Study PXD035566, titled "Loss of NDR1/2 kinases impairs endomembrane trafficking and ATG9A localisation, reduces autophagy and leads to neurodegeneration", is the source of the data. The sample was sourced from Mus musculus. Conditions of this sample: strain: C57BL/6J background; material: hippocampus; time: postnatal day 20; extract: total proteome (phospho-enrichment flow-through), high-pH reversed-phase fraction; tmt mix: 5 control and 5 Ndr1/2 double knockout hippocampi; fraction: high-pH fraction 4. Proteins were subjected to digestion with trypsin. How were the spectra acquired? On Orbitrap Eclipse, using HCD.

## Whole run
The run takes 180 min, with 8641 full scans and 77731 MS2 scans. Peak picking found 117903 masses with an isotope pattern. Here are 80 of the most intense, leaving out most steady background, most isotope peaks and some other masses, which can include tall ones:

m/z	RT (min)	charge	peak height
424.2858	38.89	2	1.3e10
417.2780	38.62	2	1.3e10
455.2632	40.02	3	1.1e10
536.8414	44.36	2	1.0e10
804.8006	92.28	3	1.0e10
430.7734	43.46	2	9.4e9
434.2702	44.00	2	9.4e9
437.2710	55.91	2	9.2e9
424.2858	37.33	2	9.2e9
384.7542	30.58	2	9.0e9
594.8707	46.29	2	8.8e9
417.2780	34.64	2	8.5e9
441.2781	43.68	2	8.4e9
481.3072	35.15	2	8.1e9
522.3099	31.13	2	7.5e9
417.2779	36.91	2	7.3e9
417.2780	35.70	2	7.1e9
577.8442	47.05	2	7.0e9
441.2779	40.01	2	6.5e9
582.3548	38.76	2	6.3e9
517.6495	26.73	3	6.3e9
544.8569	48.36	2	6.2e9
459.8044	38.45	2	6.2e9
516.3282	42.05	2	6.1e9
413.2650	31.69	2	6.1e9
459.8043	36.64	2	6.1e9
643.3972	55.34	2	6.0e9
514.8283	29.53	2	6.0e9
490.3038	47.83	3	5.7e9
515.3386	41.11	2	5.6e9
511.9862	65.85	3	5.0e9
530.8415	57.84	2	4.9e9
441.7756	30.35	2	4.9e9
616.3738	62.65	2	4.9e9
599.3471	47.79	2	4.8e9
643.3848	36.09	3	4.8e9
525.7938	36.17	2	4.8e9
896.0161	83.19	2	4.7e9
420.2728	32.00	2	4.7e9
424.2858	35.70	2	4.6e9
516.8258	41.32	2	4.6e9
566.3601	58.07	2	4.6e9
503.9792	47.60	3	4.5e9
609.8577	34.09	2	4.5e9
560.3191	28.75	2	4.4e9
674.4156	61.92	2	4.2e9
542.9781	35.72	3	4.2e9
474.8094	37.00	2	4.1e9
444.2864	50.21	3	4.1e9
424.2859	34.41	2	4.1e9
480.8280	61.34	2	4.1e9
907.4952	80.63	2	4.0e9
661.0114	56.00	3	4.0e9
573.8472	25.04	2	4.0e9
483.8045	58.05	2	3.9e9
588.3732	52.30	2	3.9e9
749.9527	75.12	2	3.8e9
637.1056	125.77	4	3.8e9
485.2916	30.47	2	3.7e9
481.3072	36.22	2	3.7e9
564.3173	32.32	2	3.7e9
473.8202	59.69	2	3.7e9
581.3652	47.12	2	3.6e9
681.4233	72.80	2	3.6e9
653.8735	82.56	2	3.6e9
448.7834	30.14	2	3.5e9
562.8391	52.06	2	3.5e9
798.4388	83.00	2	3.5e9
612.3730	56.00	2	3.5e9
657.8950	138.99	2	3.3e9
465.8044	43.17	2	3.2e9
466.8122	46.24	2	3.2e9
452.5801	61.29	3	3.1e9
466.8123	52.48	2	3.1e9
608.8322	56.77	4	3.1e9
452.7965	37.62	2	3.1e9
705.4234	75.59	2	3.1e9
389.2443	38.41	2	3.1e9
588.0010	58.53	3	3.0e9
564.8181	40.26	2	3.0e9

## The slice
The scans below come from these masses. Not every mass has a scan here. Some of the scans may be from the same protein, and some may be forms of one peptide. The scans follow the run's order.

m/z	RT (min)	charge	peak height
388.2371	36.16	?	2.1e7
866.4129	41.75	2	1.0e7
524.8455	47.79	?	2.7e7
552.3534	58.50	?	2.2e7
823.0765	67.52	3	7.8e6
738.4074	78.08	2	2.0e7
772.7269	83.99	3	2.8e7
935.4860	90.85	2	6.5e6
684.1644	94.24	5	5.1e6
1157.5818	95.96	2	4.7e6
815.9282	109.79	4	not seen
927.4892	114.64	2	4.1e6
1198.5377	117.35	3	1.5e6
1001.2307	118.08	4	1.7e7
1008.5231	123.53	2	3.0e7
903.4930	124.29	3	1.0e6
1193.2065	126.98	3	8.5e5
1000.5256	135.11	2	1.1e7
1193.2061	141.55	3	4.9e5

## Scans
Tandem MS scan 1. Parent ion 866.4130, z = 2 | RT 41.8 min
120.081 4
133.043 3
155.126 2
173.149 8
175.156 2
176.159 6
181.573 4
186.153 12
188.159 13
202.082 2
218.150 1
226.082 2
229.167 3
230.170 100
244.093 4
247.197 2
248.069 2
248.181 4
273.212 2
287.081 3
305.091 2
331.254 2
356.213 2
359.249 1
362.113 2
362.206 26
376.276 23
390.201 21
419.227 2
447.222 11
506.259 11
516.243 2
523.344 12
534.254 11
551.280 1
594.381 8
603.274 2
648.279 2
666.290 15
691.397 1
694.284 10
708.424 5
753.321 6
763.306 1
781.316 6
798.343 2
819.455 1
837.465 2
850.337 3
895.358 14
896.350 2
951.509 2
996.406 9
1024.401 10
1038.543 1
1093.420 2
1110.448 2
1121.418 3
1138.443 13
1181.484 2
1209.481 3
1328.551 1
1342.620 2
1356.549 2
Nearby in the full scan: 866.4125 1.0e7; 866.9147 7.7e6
Ion assignments:
  376.276 y(1)
  523.344 y(2)
  594.381 y(3)
  708.424 y(4)
  837.465 y(5)
  951.509 y(6)
  1038.543 y(7)
  1342.620 y(10)
  390.201 b(1)
  447.222 b(2)
  534.254 b(3)
  694.284 b(4)
  781.316 b(5)
  895.358 b(6)
  1024.401 b(7)
  1138.443 b(8)
  1209.481 b(9)
  1356.549 b(10)
  359.249 y(1)-NH3
  691.397 y(4)-NH3
  819.455 y(5)-H2O
  516.243 b(3)-H2O
  763.306 b(5)-H2O
  1121.418 b(8)-NH3
  362.206 a(1)
  419.227 a(2)
  506.259 a(3)
  666.290 a(4)
  753.321 a(5)
  996.406 a(7)
  1110.448 a(8)
  1181.484 a(9)
  1328.551 a(10)
  202.082 int. SN
  226.082 int. NE-H2O
  244.093 int. NE
  248.069 int. SC(cam)
  287.081 int. GSC(cam)-H2O
  305.091 int. GSC(cam)
  362.113 int. C(cam)SN
  120.081 immonium F
  133.043 immonium C(cam)
  230.170 intact tag
Suggested sequence: (tmt)-C(cam)GSC(cam)SNENAFK(tmt) [high]

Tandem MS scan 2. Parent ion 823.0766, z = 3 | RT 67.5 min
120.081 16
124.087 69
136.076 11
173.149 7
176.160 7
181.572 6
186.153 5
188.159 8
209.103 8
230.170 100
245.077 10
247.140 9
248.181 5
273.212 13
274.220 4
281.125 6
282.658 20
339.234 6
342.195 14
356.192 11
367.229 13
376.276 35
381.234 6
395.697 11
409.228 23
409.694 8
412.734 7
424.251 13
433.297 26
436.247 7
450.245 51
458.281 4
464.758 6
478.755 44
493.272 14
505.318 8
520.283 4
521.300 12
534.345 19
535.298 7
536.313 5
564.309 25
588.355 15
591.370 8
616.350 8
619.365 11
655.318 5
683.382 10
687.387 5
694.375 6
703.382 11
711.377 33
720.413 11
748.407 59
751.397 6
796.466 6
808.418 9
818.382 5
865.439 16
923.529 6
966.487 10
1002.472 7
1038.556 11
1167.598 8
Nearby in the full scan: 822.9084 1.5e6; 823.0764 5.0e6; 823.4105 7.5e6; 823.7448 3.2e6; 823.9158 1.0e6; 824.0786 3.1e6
Ion assignments: none
Suggested sequence: unidentified

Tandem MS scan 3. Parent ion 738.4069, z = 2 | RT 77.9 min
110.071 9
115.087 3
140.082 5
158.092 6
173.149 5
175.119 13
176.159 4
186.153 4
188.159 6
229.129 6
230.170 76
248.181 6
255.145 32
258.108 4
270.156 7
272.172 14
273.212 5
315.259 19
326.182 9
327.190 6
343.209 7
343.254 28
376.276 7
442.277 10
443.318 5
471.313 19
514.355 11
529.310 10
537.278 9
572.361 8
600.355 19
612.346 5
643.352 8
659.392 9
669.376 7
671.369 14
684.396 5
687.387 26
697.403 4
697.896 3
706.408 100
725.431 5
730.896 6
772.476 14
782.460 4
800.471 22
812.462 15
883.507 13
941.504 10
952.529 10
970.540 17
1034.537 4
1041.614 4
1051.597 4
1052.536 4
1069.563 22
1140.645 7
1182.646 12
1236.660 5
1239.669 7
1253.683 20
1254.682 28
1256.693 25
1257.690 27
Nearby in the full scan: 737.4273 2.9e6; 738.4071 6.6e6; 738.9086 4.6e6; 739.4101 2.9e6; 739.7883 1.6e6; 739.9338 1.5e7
Ion assignments:
  175.119 y(1)
  272.172 y(2)
  343.209 y(3)
  442.277 y(4)
  529.310 y(5)
  343.254 b(1)
  471.313 b(2)
  600.355 b(3)
  687.387 b(4)
  800.471 b(5)
  1034.537 b(7)
  158.092 y(1)-NH3
  255.145 y(2)-NH3
  326.182 y(3)-NH3
  612.346 y(6)-CH4SO
  725.431 y(7)-CH4SO
  812.462 y(8)-CH4SO
  941.504 y(9)-CH4SO
  1069.563 y(10)-CH4SO
  669.376 b(4)-H2O
  782.460 b(5)-H2O
  883.507 b(6)-CH4SO
  970.540 b(7)-CH4SO
  1140.645 b(9)-CH4SO
  315.259 a(1)
  443.318 a(2)
  572.361 a(3)
  659.392 a(4)
  772.476 a(5)
  706.408 precursor-CH4SO^2+
  230.170 intact tag
Suggested sequence: (tmt)-LQESLM(ox)SVAPR [high]

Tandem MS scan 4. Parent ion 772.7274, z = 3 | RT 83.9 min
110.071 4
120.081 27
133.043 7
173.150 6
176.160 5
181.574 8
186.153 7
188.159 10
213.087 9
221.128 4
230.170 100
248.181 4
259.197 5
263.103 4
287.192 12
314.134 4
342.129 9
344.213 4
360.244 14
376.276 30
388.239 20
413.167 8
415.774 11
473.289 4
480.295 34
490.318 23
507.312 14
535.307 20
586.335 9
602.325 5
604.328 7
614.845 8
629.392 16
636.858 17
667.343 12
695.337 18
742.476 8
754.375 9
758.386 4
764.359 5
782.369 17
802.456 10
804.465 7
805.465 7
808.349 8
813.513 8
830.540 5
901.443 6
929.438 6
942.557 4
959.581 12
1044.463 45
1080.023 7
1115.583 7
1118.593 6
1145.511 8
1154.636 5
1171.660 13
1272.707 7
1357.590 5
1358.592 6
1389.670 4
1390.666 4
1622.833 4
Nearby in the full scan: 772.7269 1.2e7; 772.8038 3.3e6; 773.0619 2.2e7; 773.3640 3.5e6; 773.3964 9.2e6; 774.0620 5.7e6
Ion assignments:
  376.276 y(1)
  490.318 y(2)
  830.540 y(5)
  415.774 y(5)^2+
  959.581 y(6)
  480.295 y(6)^2+
  1171.660 y(8)
  586.335 y(8)^2+
  1272.707 y(9)
  636.858 y(9)^2+
  287.192 b(1)
  388.239 b(2)
  535.307 b(3)
  695.337 b(4)
  782.369 b(5)
  929.438 b(6)
  1044.463 b(7)
  1145.511 b(8)
  1357.590 b(10)
  473.289 y(2)-NH3
  629.392 y(3)-NH3
  742.476 y(4)-NH3
  813.513 y(5)-NH3
  942.557 y(6)-NH3
  1154.636 y(8)-NH3
  764.359 b(5)-H2O
  259.197 a(1)
  360.244 a(2)
  507.312 a(3)
  667.343 a(4)
  754.375 a(5)
  901.443 a(6)
  213.087 int. PD
  263.103 int. FD
  314.134 int. DTP
  342.129 int. PDE
  413.167 int. PDEA
  120.081 immonium F
  133.043 immonium C(cam)
  230.170 intact tag
  1358.592 b(10) isotope
Suggested sequence: (tmt)-GTFC(cam)SFDTPDEAIRNK(tmt) [high]

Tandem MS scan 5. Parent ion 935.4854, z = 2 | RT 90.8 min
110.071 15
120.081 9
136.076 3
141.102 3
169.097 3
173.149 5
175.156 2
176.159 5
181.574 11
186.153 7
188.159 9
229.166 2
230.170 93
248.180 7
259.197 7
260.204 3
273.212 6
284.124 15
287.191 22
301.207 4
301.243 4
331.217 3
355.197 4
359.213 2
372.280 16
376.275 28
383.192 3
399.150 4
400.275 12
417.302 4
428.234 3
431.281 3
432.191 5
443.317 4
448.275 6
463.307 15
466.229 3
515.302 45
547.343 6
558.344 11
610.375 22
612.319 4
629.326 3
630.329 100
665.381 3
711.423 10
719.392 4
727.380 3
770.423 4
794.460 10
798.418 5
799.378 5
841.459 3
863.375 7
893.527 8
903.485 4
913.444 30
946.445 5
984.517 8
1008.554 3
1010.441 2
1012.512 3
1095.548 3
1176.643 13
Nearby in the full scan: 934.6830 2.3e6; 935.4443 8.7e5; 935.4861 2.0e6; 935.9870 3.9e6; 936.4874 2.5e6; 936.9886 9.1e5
Ion assignments:
  376.275 y(1)
  463.307 y(2)
  610.375 y(3)
  711.423 y(4)
  287.191 b(1)
  400.275 b(2)
  515.302 b(3)
  630.329 b(4)
  727.380 b(5)
  798.418 b(6)
  913.444 b(7)
  1012.512 b(8)
  794.460 y(5)-CH4SO
  893.527 y(6)-CH4SO
  1008.554 y(7)-CH4SO
  1176.643 y(9)-CH4SO
  612.319 b(4)-H2O
  1095.548 b(9)-CH4SO
  259.197 a(1)
  372.280 a(2)
  770.423 a(6)
  984.517 a(8)
  903.485 precursor-CH4SO^2+
  141.102 int. PA-CO
  169.097 int. PA
  284.124 int. DPA
  383.192 int. PADV
  399.150 int. DDPA
  120.081 immonium F
  230.170 intact tag
Suggested sequence: (tmt)-GLDDPADVM(ox)TFSK(tmt) [high]

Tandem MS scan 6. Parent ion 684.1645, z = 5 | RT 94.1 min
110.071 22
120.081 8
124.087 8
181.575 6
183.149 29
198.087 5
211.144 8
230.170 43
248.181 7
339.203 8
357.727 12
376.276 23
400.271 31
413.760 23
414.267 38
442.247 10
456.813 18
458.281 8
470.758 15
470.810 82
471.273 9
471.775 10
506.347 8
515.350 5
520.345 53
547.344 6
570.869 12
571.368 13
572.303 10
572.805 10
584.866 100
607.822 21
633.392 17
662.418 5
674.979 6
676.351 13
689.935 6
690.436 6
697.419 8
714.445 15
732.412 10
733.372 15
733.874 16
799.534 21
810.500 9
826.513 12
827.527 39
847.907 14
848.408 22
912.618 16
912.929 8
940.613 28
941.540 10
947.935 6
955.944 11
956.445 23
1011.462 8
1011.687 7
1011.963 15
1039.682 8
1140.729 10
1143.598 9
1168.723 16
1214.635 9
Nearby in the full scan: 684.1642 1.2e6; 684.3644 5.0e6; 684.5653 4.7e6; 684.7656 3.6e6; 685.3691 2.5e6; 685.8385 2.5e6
Ion assignments:
  376.276 y(1)
  826.513 y(4)
  413.760 y(4)^2+
  941.540 y(5)
  471.273 y(5)^2+
  1143.598 y(7)
  572.303 y(7)^2+
  1214.635 y(8)
  607.822 y(8)^2+
  676.351 y(9)^2+
  733.372 y(10)^2+
  847.907 y(13)^2+
  955.944 y(15)^2+
  714.445 b(5)
  357.727 b(5)^2+
  827.527 b(6)
  414.267 b(6)^2+
  940.613 b(7)
  470.810 b(7)^2+
  1039.682 b(8)
  520.345 b(8)^2+
  1168.723 b(9)
  584.866 b(9)^2+
  633.392 b(10)^2+
  689.935 b(11)^2+
  515.350 y(2)-NH3
  662.418 y(3)-NH3
  1011.462 y(16)-NH3^2+
  697.419 b(5)-NH3
  810.500 b(6)-NH3
  799.534 a(6)
  912.618 a(7)
  1011.687 a(8)
  1140.729 a(9)
  183.149 int. PI-CO
  211.144 int. PI
  339.203 int. PIQ
  110.071 immonium H
  120.081 immonium F
  230.170 intact tag
  471.775 y(5)^2+ isotope
  572.805 y(7)^2+ isotope
  690.436 b(11)^2+ isotope
  733.874 y(10)^2+ isotope
  848.408 y(13)^2+ isotope
  956.445 y(15)^2+ isotope
  1011.963 y(16)-NH3^2+ isotope
Suggested sequence: (tmt)-RTVAGIIVEPIQSEGGDNHASDDFFRK(tmt) [high]

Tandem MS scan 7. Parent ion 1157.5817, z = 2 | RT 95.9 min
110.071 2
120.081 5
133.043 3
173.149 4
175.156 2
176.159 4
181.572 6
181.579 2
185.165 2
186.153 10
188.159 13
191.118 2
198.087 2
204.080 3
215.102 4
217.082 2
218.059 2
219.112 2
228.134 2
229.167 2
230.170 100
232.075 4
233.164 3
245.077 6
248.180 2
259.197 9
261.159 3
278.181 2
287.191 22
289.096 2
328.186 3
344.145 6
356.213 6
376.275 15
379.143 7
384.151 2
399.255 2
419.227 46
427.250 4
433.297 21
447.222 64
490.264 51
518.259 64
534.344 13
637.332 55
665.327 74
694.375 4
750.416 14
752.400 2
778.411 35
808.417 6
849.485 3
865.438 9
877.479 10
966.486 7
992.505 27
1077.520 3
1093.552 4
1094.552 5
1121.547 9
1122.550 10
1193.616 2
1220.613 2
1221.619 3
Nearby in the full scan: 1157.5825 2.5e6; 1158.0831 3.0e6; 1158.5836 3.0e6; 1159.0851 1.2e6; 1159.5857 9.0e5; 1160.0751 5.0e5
Ion assignments:
  376.275 y(1)
  433.297 y(2)
  534.344 y(3)
  694.375 y(4)
  808.417 y(6)
  865.438 y(7)
  966.486 y(8)
  1094.552 y(9)
  1193.616 y(10)
  287.191 b(1)
  447.222 b(2)
  518.259 b(3)
  665.327 b(4)
  778.411 b(5)
  877.479 b(6)
  992.505 b(7)
  1121.547 b(8)
  1220.613 b(9)
  1077.520 y(9)-NH3
  259.197 a(1)
  419.227 a(2)
  490.264 a(3)
  637.332 a(4)
  750.416 a(5)
  849.485 a(6)
  1093.552 a(8)
  191.118 int. AF-CO
  204.080 int. C(cam)A-CO
  215.102 int. VD
  217.082 int. DE-CO
  218.059 int. GC(cam)
  219.112 int. AF
  228.134 int. VQ
  232.075 int. C(cam)A
  233.164 int. FL-CO
  245.077 int. DE
  261.159 int. FL
  328.186 int. LVD
  344.145 int. VDE
  379.143 int. C(cam)AF
  120.081 immonium F
  133.043 immonium C(cam)
  230.170 intact tag
  1122.550 b(8) isotope
  1221.619 b(9) isotope
Suggested sequence: (tmt)-GC(cam)AFLVDEVQTGGGC(cam)TGK(tmt) [high]

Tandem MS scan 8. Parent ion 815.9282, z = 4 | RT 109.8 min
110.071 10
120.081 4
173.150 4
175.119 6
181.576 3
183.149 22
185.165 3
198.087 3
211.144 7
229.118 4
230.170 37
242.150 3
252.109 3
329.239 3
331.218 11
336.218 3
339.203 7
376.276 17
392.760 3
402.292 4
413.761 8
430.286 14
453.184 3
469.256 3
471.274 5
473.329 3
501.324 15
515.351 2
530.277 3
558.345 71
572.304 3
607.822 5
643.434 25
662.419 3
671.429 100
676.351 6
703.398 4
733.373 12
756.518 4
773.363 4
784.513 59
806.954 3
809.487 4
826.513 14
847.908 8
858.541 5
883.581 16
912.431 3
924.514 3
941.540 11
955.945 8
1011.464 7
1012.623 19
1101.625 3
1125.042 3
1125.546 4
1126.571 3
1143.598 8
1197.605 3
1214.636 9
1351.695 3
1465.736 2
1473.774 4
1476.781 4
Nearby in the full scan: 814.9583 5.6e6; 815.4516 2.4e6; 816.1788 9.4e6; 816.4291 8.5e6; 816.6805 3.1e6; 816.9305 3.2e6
Relative to scan 6, this peptide measures about 156.10 Da lighter. Recurring here: scan 6's y(7), y(7)^2+, y(8), y(8)^2+, y(9)^2+, y(10)^2+, y(13)^2+ and y(15)^2+. Moved by the same mass: that scan's b(5) to 558.345 (b(4) here), b(6) to 671.429 (b(5) here), b(7) to 784.513 (b(6) here), b(8) to 883.581 (b(7) here), b(9) to 1012.623 (b(8) here).
Ion assignments:
  376.276 y(1)
  826.513 y(4)
  413.761 y(4)^2+
  941.540 y(5)
  471.274 y(5)^2+
  1143.598 y(7)
  572.304 y(7)^2+
  1214.636 y(8)
  607.822 y(8)^2+
  1351.695 y(9)
  676.351 y(9)^2+
  1465.736 y(10)
  733.373 y(10)^2+
  847.908 y(13)^2+
  912.431 y(14)^2+
  955.945 y(15)^2+
  1125.042 y(18)^2+
  331.218 b(1)
  430.286 b(2)
  501.324 b(3)
  558.345 b(4)
  671.429 b(5)
  784.513 b(6)
  883.581 b(7)
  1012.623 b(8)
  515.351 y(2)-NH3
  662.419 y(3)-NH3
  809.487 y(4)-NH3
  924.514 y(5)-NH3
  1126.571 y(7)-NH3
  1197.605 y(8)-NH3
  1011.464 y(16)-NH3^2+
  402.292 a(2)
  473.329 a(3)
  643.434 a(5)
  756.518 a(6)
  183.149 int. PI-CO
  211.144 int. PI
  229.118 int. VE
  242.150 int. IQ
  252.109 int. NH
  339.203 int. PIQ
  110.071 immonium H
  120.081 immonium F
  230.170 intact tag
  1125.546 y(18)^2+ isotope
Suggested sequence: (tmt)-TVAGIIVEPIQSEGGDNHASDDFFRK(tmt) [high]
Looks chimeric with: (tmt)-ANDQDSLISGILR [z=2] - y(1) 175.119, b(3) 530.277, b(5) 773.363, y(8) 858.541, y(10) 1101.625

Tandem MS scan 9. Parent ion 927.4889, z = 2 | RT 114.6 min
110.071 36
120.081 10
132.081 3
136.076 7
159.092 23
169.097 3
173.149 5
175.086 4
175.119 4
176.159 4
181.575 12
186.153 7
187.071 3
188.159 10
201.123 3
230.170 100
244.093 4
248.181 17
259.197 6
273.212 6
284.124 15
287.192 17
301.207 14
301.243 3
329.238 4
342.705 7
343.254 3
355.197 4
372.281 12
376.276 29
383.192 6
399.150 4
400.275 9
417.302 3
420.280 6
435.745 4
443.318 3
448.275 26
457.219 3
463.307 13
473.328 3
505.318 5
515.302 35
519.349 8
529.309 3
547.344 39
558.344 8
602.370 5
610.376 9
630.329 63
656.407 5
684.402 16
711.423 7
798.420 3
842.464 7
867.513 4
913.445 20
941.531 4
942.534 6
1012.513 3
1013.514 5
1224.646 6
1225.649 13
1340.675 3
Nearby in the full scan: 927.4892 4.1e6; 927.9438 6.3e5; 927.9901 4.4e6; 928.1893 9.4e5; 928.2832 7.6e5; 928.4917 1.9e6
Relative to scan 5, this peptide measures about 15.99 Da lighter. The peaks in common include that scan's b(4), b(6), b(7), b(8), y(1), y(2), y(3) and y(4).
Ion assignments:
  376.276 y(1)
  463.307 y(2)
  610.376 y(3)
  711.423 y(4)
  842.464 y(5)
  941.531 y(6)
  1224.646 y(9)
  287.192 b(1)
  400.275 b(2)
  515.302 b(3)
  630.329 b(4)
  798.420 b(6)
  913.445 b(7)
  1012.513 b(8)
  259.197 a(1)
  372.281 a(2)
  284.124 int. DPA
  383.192 int. PADV
  399.150 int. DDPA
  120.081 immonium F
  230.170 intact tag
Suggested sequence: (tmt)-GLDDPADVMTFSK(tmt) [high]

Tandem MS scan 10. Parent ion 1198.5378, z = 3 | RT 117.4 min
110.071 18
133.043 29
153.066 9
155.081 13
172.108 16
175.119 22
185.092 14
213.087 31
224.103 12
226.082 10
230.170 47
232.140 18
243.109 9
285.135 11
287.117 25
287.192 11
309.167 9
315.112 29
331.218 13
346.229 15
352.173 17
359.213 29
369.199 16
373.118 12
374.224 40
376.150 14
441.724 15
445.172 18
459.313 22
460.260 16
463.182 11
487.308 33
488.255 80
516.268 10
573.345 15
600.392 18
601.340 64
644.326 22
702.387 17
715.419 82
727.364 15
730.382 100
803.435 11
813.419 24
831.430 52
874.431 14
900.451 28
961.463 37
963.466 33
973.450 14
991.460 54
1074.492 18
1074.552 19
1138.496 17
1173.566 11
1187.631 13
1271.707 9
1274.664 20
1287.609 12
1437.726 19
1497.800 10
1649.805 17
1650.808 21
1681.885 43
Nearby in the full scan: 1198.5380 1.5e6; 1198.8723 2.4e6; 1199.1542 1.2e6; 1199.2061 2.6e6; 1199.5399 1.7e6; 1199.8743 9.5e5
Ion assignments:
  175.119 y(1)
  232.140 y(2)
  369.199 y(3)
  516.268 y(4)
  644.326 y(6)
  359.213 b(1)
  488.255 b(2)
  601.340 b(3)
  730.382 b(4)
  831.430 b(5)
  991.460 b(6)
  1138.496 b(7)
  352.173 y(3)-NH3
  727.364 y(7)-CH4SO
  874.431 y(8)-CH4SO
  961.463 y(9)-CH4SO
  1074.552 y(10)-CH4SO
  1187.631 y(11)-CH4SO
  1274.664 y(12)-CH4SO
  1437.726 y(13)-CH4SO
  1649.805 y(15)-CH4SO
  813.419 b(5)-H2O
  973.450 b(6)-H2O
  1074.492 b(7)-CH4SO
  1173.566 b(8)-CH4SO
  1287.609 b(9)-CH4SO
  331.218 a(1)
  460.260 a(2)
  573.345 a(3)
  702.387 a(4)
  803.435 a(5)
  963.466 a(6)
  315.112 int. PGC(cam)
  373.118 int. C(cam)PD
  376.150 int. PDY
  463.182 int. PDYS
  110.071 immonium H
  133.043 immonium C(cam)
  230.170 intact tag
  1650.808 y(15)-CH4SO isotope
Suggested sequence: (tmt)-EELETC(cam)M(ox)VNQSPGC(cam)PDYSILSFM(ox)GAFHGR [fairly high]
Looks chimeric with: (tmt)-GSILDPSPEAAVVGGNVLTSQR [z=2] - b(2) 374.224, b(3) 487.308, b(4) 600.392, b(5) 715.419, y(13) 1271.707, y(15) 1497.800, y(17) 1681.885

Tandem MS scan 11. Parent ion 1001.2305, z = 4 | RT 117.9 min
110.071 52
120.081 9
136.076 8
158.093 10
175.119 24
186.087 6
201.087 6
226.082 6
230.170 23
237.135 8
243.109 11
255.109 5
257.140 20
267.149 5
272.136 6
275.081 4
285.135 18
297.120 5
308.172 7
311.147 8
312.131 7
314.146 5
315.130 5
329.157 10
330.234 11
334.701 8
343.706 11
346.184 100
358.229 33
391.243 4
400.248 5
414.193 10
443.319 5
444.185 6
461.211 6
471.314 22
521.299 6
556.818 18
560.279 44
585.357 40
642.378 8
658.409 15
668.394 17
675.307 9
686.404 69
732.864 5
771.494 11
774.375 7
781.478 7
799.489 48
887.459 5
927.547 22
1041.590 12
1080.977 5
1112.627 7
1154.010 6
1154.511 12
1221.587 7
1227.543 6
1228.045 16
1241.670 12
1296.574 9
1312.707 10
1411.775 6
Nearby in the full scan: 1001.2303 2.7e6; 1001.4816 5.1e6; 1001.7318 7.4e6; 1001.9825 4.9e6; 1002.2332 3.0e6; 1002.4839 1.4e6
Ion assignments:
  175.119 y(1)
  346.184 y(3)
  461.211 y(4)
  560.279 y(5)
  675.307 y(6)
  774.375 y(7)
  887.459 y(8)
  1221.587 y(11)
  732.864 y(13)^2+
  1154.010 y(19)^2+
  1227.543 y(20)^2+
  358.229 b(1)
  471.314 b(2)
  585.357 b(3)
  686.404 b(4)
  799.489 b(5)
  927.547 b(6)
  1041.590 b(7)
  1112.627 b(8)
  1241.670 b(9)
  1312.707 b(10)
  1411.775 b(11)
  158.093 y(1)-NH3
  272.136 y(2)-NH3
  329.157 y(3)-NH3
  444.185 y(4)-NH3
  668.394 b(4)-H2O
  781.478 b(5)-H2O
  330.234 a(1)
  443.319 a(2)
  658.409 a(4)
  771.494 a(5)
  186.087 int. NA
  201.087 int. AE
  237.135 int. VH
  243.109 int. QN
  257.140 int. HF-CO
  275.081 int. C(cam)N
  285.135 int. HF
  297.120 int. NAE-H2O
  308.172 int. AVH
  314.146 int. QNA
  315.130 int. NAE
  110.071 immonium H
  120.081 immonium F
  136.076 immonium Y
  230.170 intact tag
  1154.511 y(19)^2+ isotope
  1228.045 y(20)^2+ isotope
Suggested sequence: (tmt)-QLNTIQNAEAVHFFC(cam)NYEESRGNYLVDVDGNR [high]

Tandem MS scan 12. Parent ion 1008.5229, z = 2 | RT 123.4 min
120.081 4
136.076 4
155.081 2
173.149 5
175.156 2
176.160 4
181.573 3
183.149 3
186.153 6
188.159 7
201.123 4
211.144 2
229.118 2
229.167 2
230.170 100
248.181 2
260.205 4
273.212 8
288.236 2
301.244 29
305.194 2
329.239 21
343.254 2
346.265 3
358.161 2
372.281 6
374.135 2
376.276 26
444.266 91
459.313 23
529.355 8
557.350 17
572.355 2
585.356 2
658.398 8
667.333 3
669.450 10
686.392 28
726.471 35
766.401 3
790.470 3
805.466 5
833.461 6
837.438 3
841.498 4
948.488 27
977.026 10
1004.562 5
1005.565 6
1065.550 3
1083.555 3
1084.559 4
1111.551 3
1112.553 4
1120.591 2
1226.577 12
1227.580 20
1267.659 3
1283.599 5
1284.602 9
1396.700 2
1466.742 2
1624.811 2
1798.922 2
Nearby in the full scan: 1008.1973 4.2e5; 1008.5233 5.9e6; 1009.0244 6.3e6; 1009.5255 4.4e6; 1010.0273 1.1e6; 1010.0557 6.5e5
Ion assignments:
  376.276 y(1)
  790.470 y(5)
  329.239 b(1)
  444.266 b(2)
  557.350 b(3)
  686.392 b(4)
  833.461 b(5)
  948.488 b(6)
  1111.551 b(7)
  1226.577 b(8)
  1283.599 b(9)
  459.313 y(2)-CH4SO
  669.450 y(4)-CH4SO
  726.471 y(5)-CH4SO
  841.498 y(6)-CH4SO
  1004.562 y(7)-CH4SO
  301.244 a(1)
  529.355 a(3)
  658.398 a(4)
  805.466 a(5)
  1083.555 a(7)
  155.081 int. GP
  183.149 int. PL-CO
  201.123 int. DI-CO
  211.144 int. PL
  229.118 int. DI
  358.161 int. DIE
  120.081 immonium F
  136.076 immonium Y
  230.170 intact tag
  1005.565 y(7)-CH4SO isotope
  1084.559 a(7) isotope
Suggested sequence: (tmt)-VDIEFDYDGPLM(ox)K(tmt) [high]

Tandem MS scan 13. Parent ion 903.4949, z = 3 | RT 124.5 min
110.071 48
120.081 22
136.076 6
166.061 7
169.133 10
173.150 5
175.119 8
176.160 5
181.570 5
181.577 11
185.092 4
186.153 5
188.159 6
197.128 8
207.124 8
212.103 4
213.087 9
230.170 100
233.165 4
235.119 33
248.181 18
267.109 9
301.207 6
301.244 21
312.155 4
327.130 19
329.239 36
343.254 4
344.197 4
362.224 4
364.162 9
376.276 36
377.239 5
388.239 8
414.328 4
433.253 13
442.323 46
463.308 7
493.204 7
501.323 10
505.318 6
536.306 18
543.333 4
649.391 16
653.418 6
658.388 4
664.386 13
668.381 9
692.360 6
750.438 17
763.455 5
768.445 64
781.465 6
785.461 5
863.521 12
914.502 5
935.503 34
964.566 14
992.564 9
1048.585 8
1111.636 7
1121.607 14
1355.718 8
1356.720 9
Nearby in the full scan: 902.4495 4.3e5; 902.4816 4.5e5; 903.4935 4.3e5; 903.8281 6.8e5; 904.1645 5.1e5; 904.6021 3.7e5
Ion assignments:
  376.276 y(1)
  536.306 y(2)
  649.391 y(3)
  750.438 y(4)
  863.521 y(5)
  992.564 y(6)
  1121.607 y(7)
  1355.718 y(9)
  329.239 b(1)
  442.323 b(2)
  653.418 b(4)
  768.445 b(5)
  964.566 b(7)
  1111.636 b(8)
  301.244 a(1)
  414.328 a(2)
  169.133 int. PV-CO
  185.092 int. DP-CO
  197.128 int. PV
  207.124 int. PH-CO
  212.103 int. PN
  213.087 int. DP
  235.119 int. PH
  267.109 int. HE
  312.155 int. DPV
  327.130 int. PND
  344.197 int. PVF
  364.162 int. EPH
  493.204 int. EPHE
  110.071 immonium H
  120.081 immonium F
  230.170 intact tag
  1356.720 y(9) isotope
Suggested sequence: (tmt)-VLPNDPVFLEPHEELTLC(cam)K(tmt) [high]

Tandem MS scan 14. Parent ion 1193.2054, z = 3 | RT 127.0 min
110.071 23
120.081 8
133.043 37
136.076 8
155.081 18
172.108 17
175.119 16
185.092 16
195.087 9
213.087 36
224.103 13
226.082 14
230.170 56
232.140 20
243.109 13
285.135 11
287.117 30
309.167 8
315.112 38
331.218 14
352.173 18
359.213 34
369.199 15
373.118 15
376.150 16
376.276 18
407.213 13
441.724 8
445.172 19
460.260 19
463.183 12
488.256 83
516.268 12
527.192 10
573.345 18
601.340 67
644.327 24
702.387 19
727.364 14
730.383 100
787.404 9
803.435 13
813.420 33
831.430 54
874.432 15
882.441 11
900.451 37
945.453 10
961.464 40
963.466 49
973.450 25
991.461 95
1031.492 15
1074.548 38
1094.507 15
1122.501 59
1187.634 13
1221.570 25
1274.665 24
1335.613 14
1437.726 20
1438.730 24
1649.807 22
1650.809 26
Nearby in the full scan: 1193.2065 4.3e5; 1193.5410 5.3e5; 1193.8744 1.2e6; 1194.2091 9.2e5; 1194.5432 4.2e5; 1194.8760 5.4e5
Against scan 10, this peptide measures about 16.00 Da lighter. Shared peaks include that scan's b(4), b(5), b(6), y(1), y(2), y(3), y(4) and y(6). Moved by the same mass: scan 10's b(7) to 1122.501.
Ion assignments:
  175.119 y(1)
  232.140 y(2)
  369.199 y(3)
  516.268 y(4)
  644.327 y(6)
  359.213 b(1)
  488.256 b(2)
  601.340 b(3)
  730.383 b(4)
  831.430 b(5)
  991.461 b(6)
  1122.501 b(7)
  1221.570 b(8)
  1335.613 b(9)
  352.173 y(3)-NH3
  727.364 y(7)-CH4SO
  874.432 y(8)-CH4SO
  961.464 y(9)-CH4SO
  1074.548 y(10)-CH4SO
  1187.634 y(11)-CH4SO
  1274.665 y(12)-CH4SO
  1437.726 y(13)-CH4SO
  1649.807 y(15)-CH4SO
  813.420 b(5)-H2O
  973.450 b(6)-H2O
  331.218 a(1)
  460.260 a(2)
  573.345 a(3)
  702.387 a(4)
  803.435 a(5)
  963.466 a(6)
  1094.507 a(7)
  155.081 int. PG
  185.092 int. SP
  195.087 int. HG
  213.087 int. PD
  243.109 int. NQ
  285.135 int. FH
  315.112 int. PGC(cam)
  373.118 int. C(cam)PD
  376.150 int. PDY
  463.183 int. PDYS
  527.192 int. PGC(cam)PD
  110.071 immonium H
  120.081 immonium F
  133.043 immonium C(cam)
  136.076 immonium Y
  230.170 intact tag
  1438.730 y(13)-CH4SO isotope
  1650.809 y(15)-CH4SO isotope
Suggested sequence: (tmt)-EELETC(cam)MVNQSPGC(cam)PDYSILSFM(ox)GAFHGR [high]

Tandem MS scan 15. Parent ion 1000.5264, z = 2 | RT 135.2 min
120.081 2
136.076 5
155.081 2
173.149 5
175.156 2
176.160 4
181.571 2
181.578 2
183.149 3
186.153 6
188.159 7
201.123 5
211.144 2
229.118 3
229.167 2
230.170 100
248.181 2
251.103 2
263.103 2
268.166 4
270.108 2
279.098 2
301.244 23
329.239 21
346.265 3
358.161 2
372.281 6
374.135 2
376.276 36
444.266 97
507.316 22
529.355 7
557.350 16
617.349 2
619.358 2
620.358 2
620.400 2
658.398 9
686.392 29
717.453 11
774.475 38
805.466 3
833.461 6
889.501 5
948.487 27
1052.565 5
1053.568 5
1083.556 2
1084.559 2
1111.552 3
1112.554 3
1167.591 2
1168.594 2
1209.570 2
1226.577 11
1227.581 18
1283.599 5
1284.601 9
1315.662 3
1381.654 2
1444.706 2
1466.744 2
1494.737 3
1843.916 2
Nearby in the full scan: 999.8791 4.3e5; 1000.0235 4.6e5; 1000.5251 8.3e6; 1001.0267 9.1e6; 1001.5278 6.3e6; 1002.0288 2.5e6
Compared with scan 12, the neutral mass is about 15.99 Da lighter. Shared peaks include that scan's b(3), b(4), b(5), b(6), b(7), b(8), b(9) and y(1). Moved by the same mass: that scan's y(5) to 774.475.
Ion assignments:
  376.276 y(1)
  507.316 y(2)
  620.400 y(3)
  717.453 y(4)
  774.475 y(5)
  889.501 y(6)
  1052.565 y(7)
  1167.591 y(8)
  329.239 b(1)
  444.266 b(2)
  557.350 b(3)
  686.392 b(4)
  833.461 b(5)
  948.487 b(6)
  1111.552 b(7)
  1226.577 b(8)
  1283.599 b(9)
  301.244 a(1)
  529.355 a(3)
  658.398 a(4)
  805.466 a(5)
  1083.556 a(7)
  155.081 int. GP
  183.149 int. PL-CO
  201.123 int. DI-CO
  211.144 int. PL
  229.118 int. DI
  251.103 int. DY-CO
  263.103 int. FD
  268.166 int. GPL
  270.108 int. DGP
  279.098 int. DY
  358.161 int. DIE
  120.081 immonium F
  136.076 immonium Y
  230.170 intact tag
  1053.568 y(7) isotope
  1084.559 a(7) isotope
  1112.554 b(7) isotope
  1168.594 y(8) isotope
Suggested sequence: (tmt)-VDIEFDYDGPLMK(tmt) [high]

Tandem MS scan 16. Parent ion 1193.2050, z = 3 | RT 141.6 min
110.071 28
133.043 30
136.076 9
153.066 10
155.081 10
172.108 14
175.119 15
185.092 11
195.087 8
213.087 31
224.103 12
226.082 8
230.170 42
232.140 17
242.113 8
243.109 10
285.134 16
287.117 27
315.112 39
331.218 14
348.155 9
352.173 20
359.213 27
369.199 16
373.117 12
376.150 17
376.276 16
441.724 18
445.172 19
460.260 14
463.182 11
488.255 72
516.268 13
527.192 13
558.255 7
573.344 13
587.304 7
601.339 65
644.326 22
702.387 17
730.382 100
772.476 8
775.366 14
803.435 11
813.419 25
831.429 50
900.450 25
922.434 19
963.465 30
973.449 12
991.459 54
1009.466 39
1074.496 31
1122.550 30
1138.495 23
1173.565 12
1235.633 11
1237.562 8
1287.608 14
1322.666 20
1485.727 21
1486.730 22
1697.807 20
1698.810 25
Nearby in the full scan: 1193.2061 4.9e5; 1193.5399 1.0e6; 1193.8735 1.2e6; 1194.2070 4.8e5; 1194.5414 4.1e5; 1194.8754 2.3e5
Same precursor as scan 14, but 15 min later. A modification may sit on another residue here, which would move the fragments between the two sites. The peaks in common include that scan's b(4), b(5), b(6), y(1), y(2), y(3), y(4) and y(6).
Ion assignments:
  175.119 y(1)
  232.140 y(2)
  369.199 y(3)
  516.268 y(4)
  587.304 y(5)
  644.326 y(6)
  775.366 y(7)
  922.434 y(8)
  1009.466 y(9)
  1122.550 y(10)
  1235.633 y(11)
  1322.666 y(12)
  1485.727 y(13)
  1697.807 y(15)
  359.213 b(1)
  488.255 b(2)
  601.339 b(3)
  730.382 b(4)
  831.429 b(5)
  991.459 b(6)
  1138.495 b(7)
  1237.562 b(8)
  352.173 y(3)-NH3
  813.419 b(5)-H2O
  973.449 b(6)-H2O
  1074.496 b(7)-CH4SO
  1173.565 b(8)-CH4SO
  1287.608 b(9)-CH4SO
  331.218 a(1)
  460.260 a(2)
  573.344 a(3)
  702.387 a(4)
  803.435 a(5)
  963.465 a(6)
  155.081 int. PG
  185.092 int. SP
  195.087 int. HG
  213.087 int. PD
  224.103 int. SPG-H2O
  242.113 int. SPG
  243.109 int. NQ
  285.134 int. FH
  315.112 int. PGC(cam)
  373.117 int. C(cam)PD
  376.150 int. PDY
  463.182 int. PDYS
  527.192 int. PGC(cam)PD
  110.071 immonium H
  133.043 immonium C(cam)
  136.076 immonium Y
  230.170 intact tag
  1486.730 y(13) isotope
  1698.810 y(15) isotope
Suggested sequence: (tmt)-EELETC(cam)M(ox)VNQSPGC(cam)PDYSILSFMGAFHGR [high]

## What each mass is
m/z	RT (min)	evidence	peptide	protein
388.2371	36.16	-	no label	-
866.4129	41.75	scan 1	(tmt)-C(cam)GSC(cam)SNENAFK(tmt)	Abat
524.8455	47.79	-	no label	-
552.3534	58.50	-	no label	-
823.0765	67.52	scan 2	no label	-
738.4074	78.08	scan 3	(tmt)-LQESLM(ox)SVAPR	Abat
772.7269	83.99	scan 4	(tmt)-GTFC(cam)SFDTPDEAIRNK(tmt)	Abat
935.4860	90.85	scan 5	(tmt)-GLDDPADVM(ox)TFSK(tmt)	Abat
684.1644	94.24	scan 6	(tmt)-RTVAGIIVEPIQSEGGDNHASDDFFRK(tmt)	Abat
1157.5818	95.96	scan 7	(tmt)-GC(cam)AFLVDEVQTGGGC(cam)TGK(tmt)	Abat
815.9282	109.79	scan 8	(tmt)-TVAGIIVEPIQSEGGDNHASDDFFRK(tmt)	Abat
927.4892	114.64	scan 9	(tmt)-GLDDPADVMTFSK(tmt)	Abat
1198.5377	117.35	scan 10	(tmt)-EELETC(cam)M(ox)VNQSPGC(cam)PDYSILSFM(ox)GAFHGR	Abat
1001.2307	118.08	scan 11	(tmt)-QLNTIQNAEAVHFFC(cam)NYEESRGNYLVDVDGNR	Abat
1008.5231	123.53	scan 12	(tmt)-VDIEFDYDGPLM(ox)K(tmt)	Abat
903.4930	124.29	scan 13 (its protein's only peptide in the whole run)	(tmt)-VLPNDPVFLEPHEELTLC(cam)K(tmt)	Ccnh (rests on one peptide)
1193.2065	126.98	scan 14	(tmt)-EELETC(cam)MVNQSPGC(cam)PDYSILSFM(ox)GAFHGR	Abat
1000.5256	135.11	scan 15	(tmt)-VDIEFDYDGPLMK(tmt)	Abat
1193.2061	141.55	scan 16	(tmt)-EELETC(cam)M(ox)VNQSPGC(cam)PDYSILSFMGAFHGR	Abat

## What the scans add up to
- Scans 1, 3, 4, 5, 6, 7, 8, 9, 10, 11, 12, 14, 15 and 16: 10 peptides of 4-aminobutyrate aminotransferase, mitochondrial (Abat, P61922). These scans cover residues 35-47, 61-92, 143-153, 163-173, 192-220, 285-311, 320-337, 345-357 and 437-452 of its 500 residues.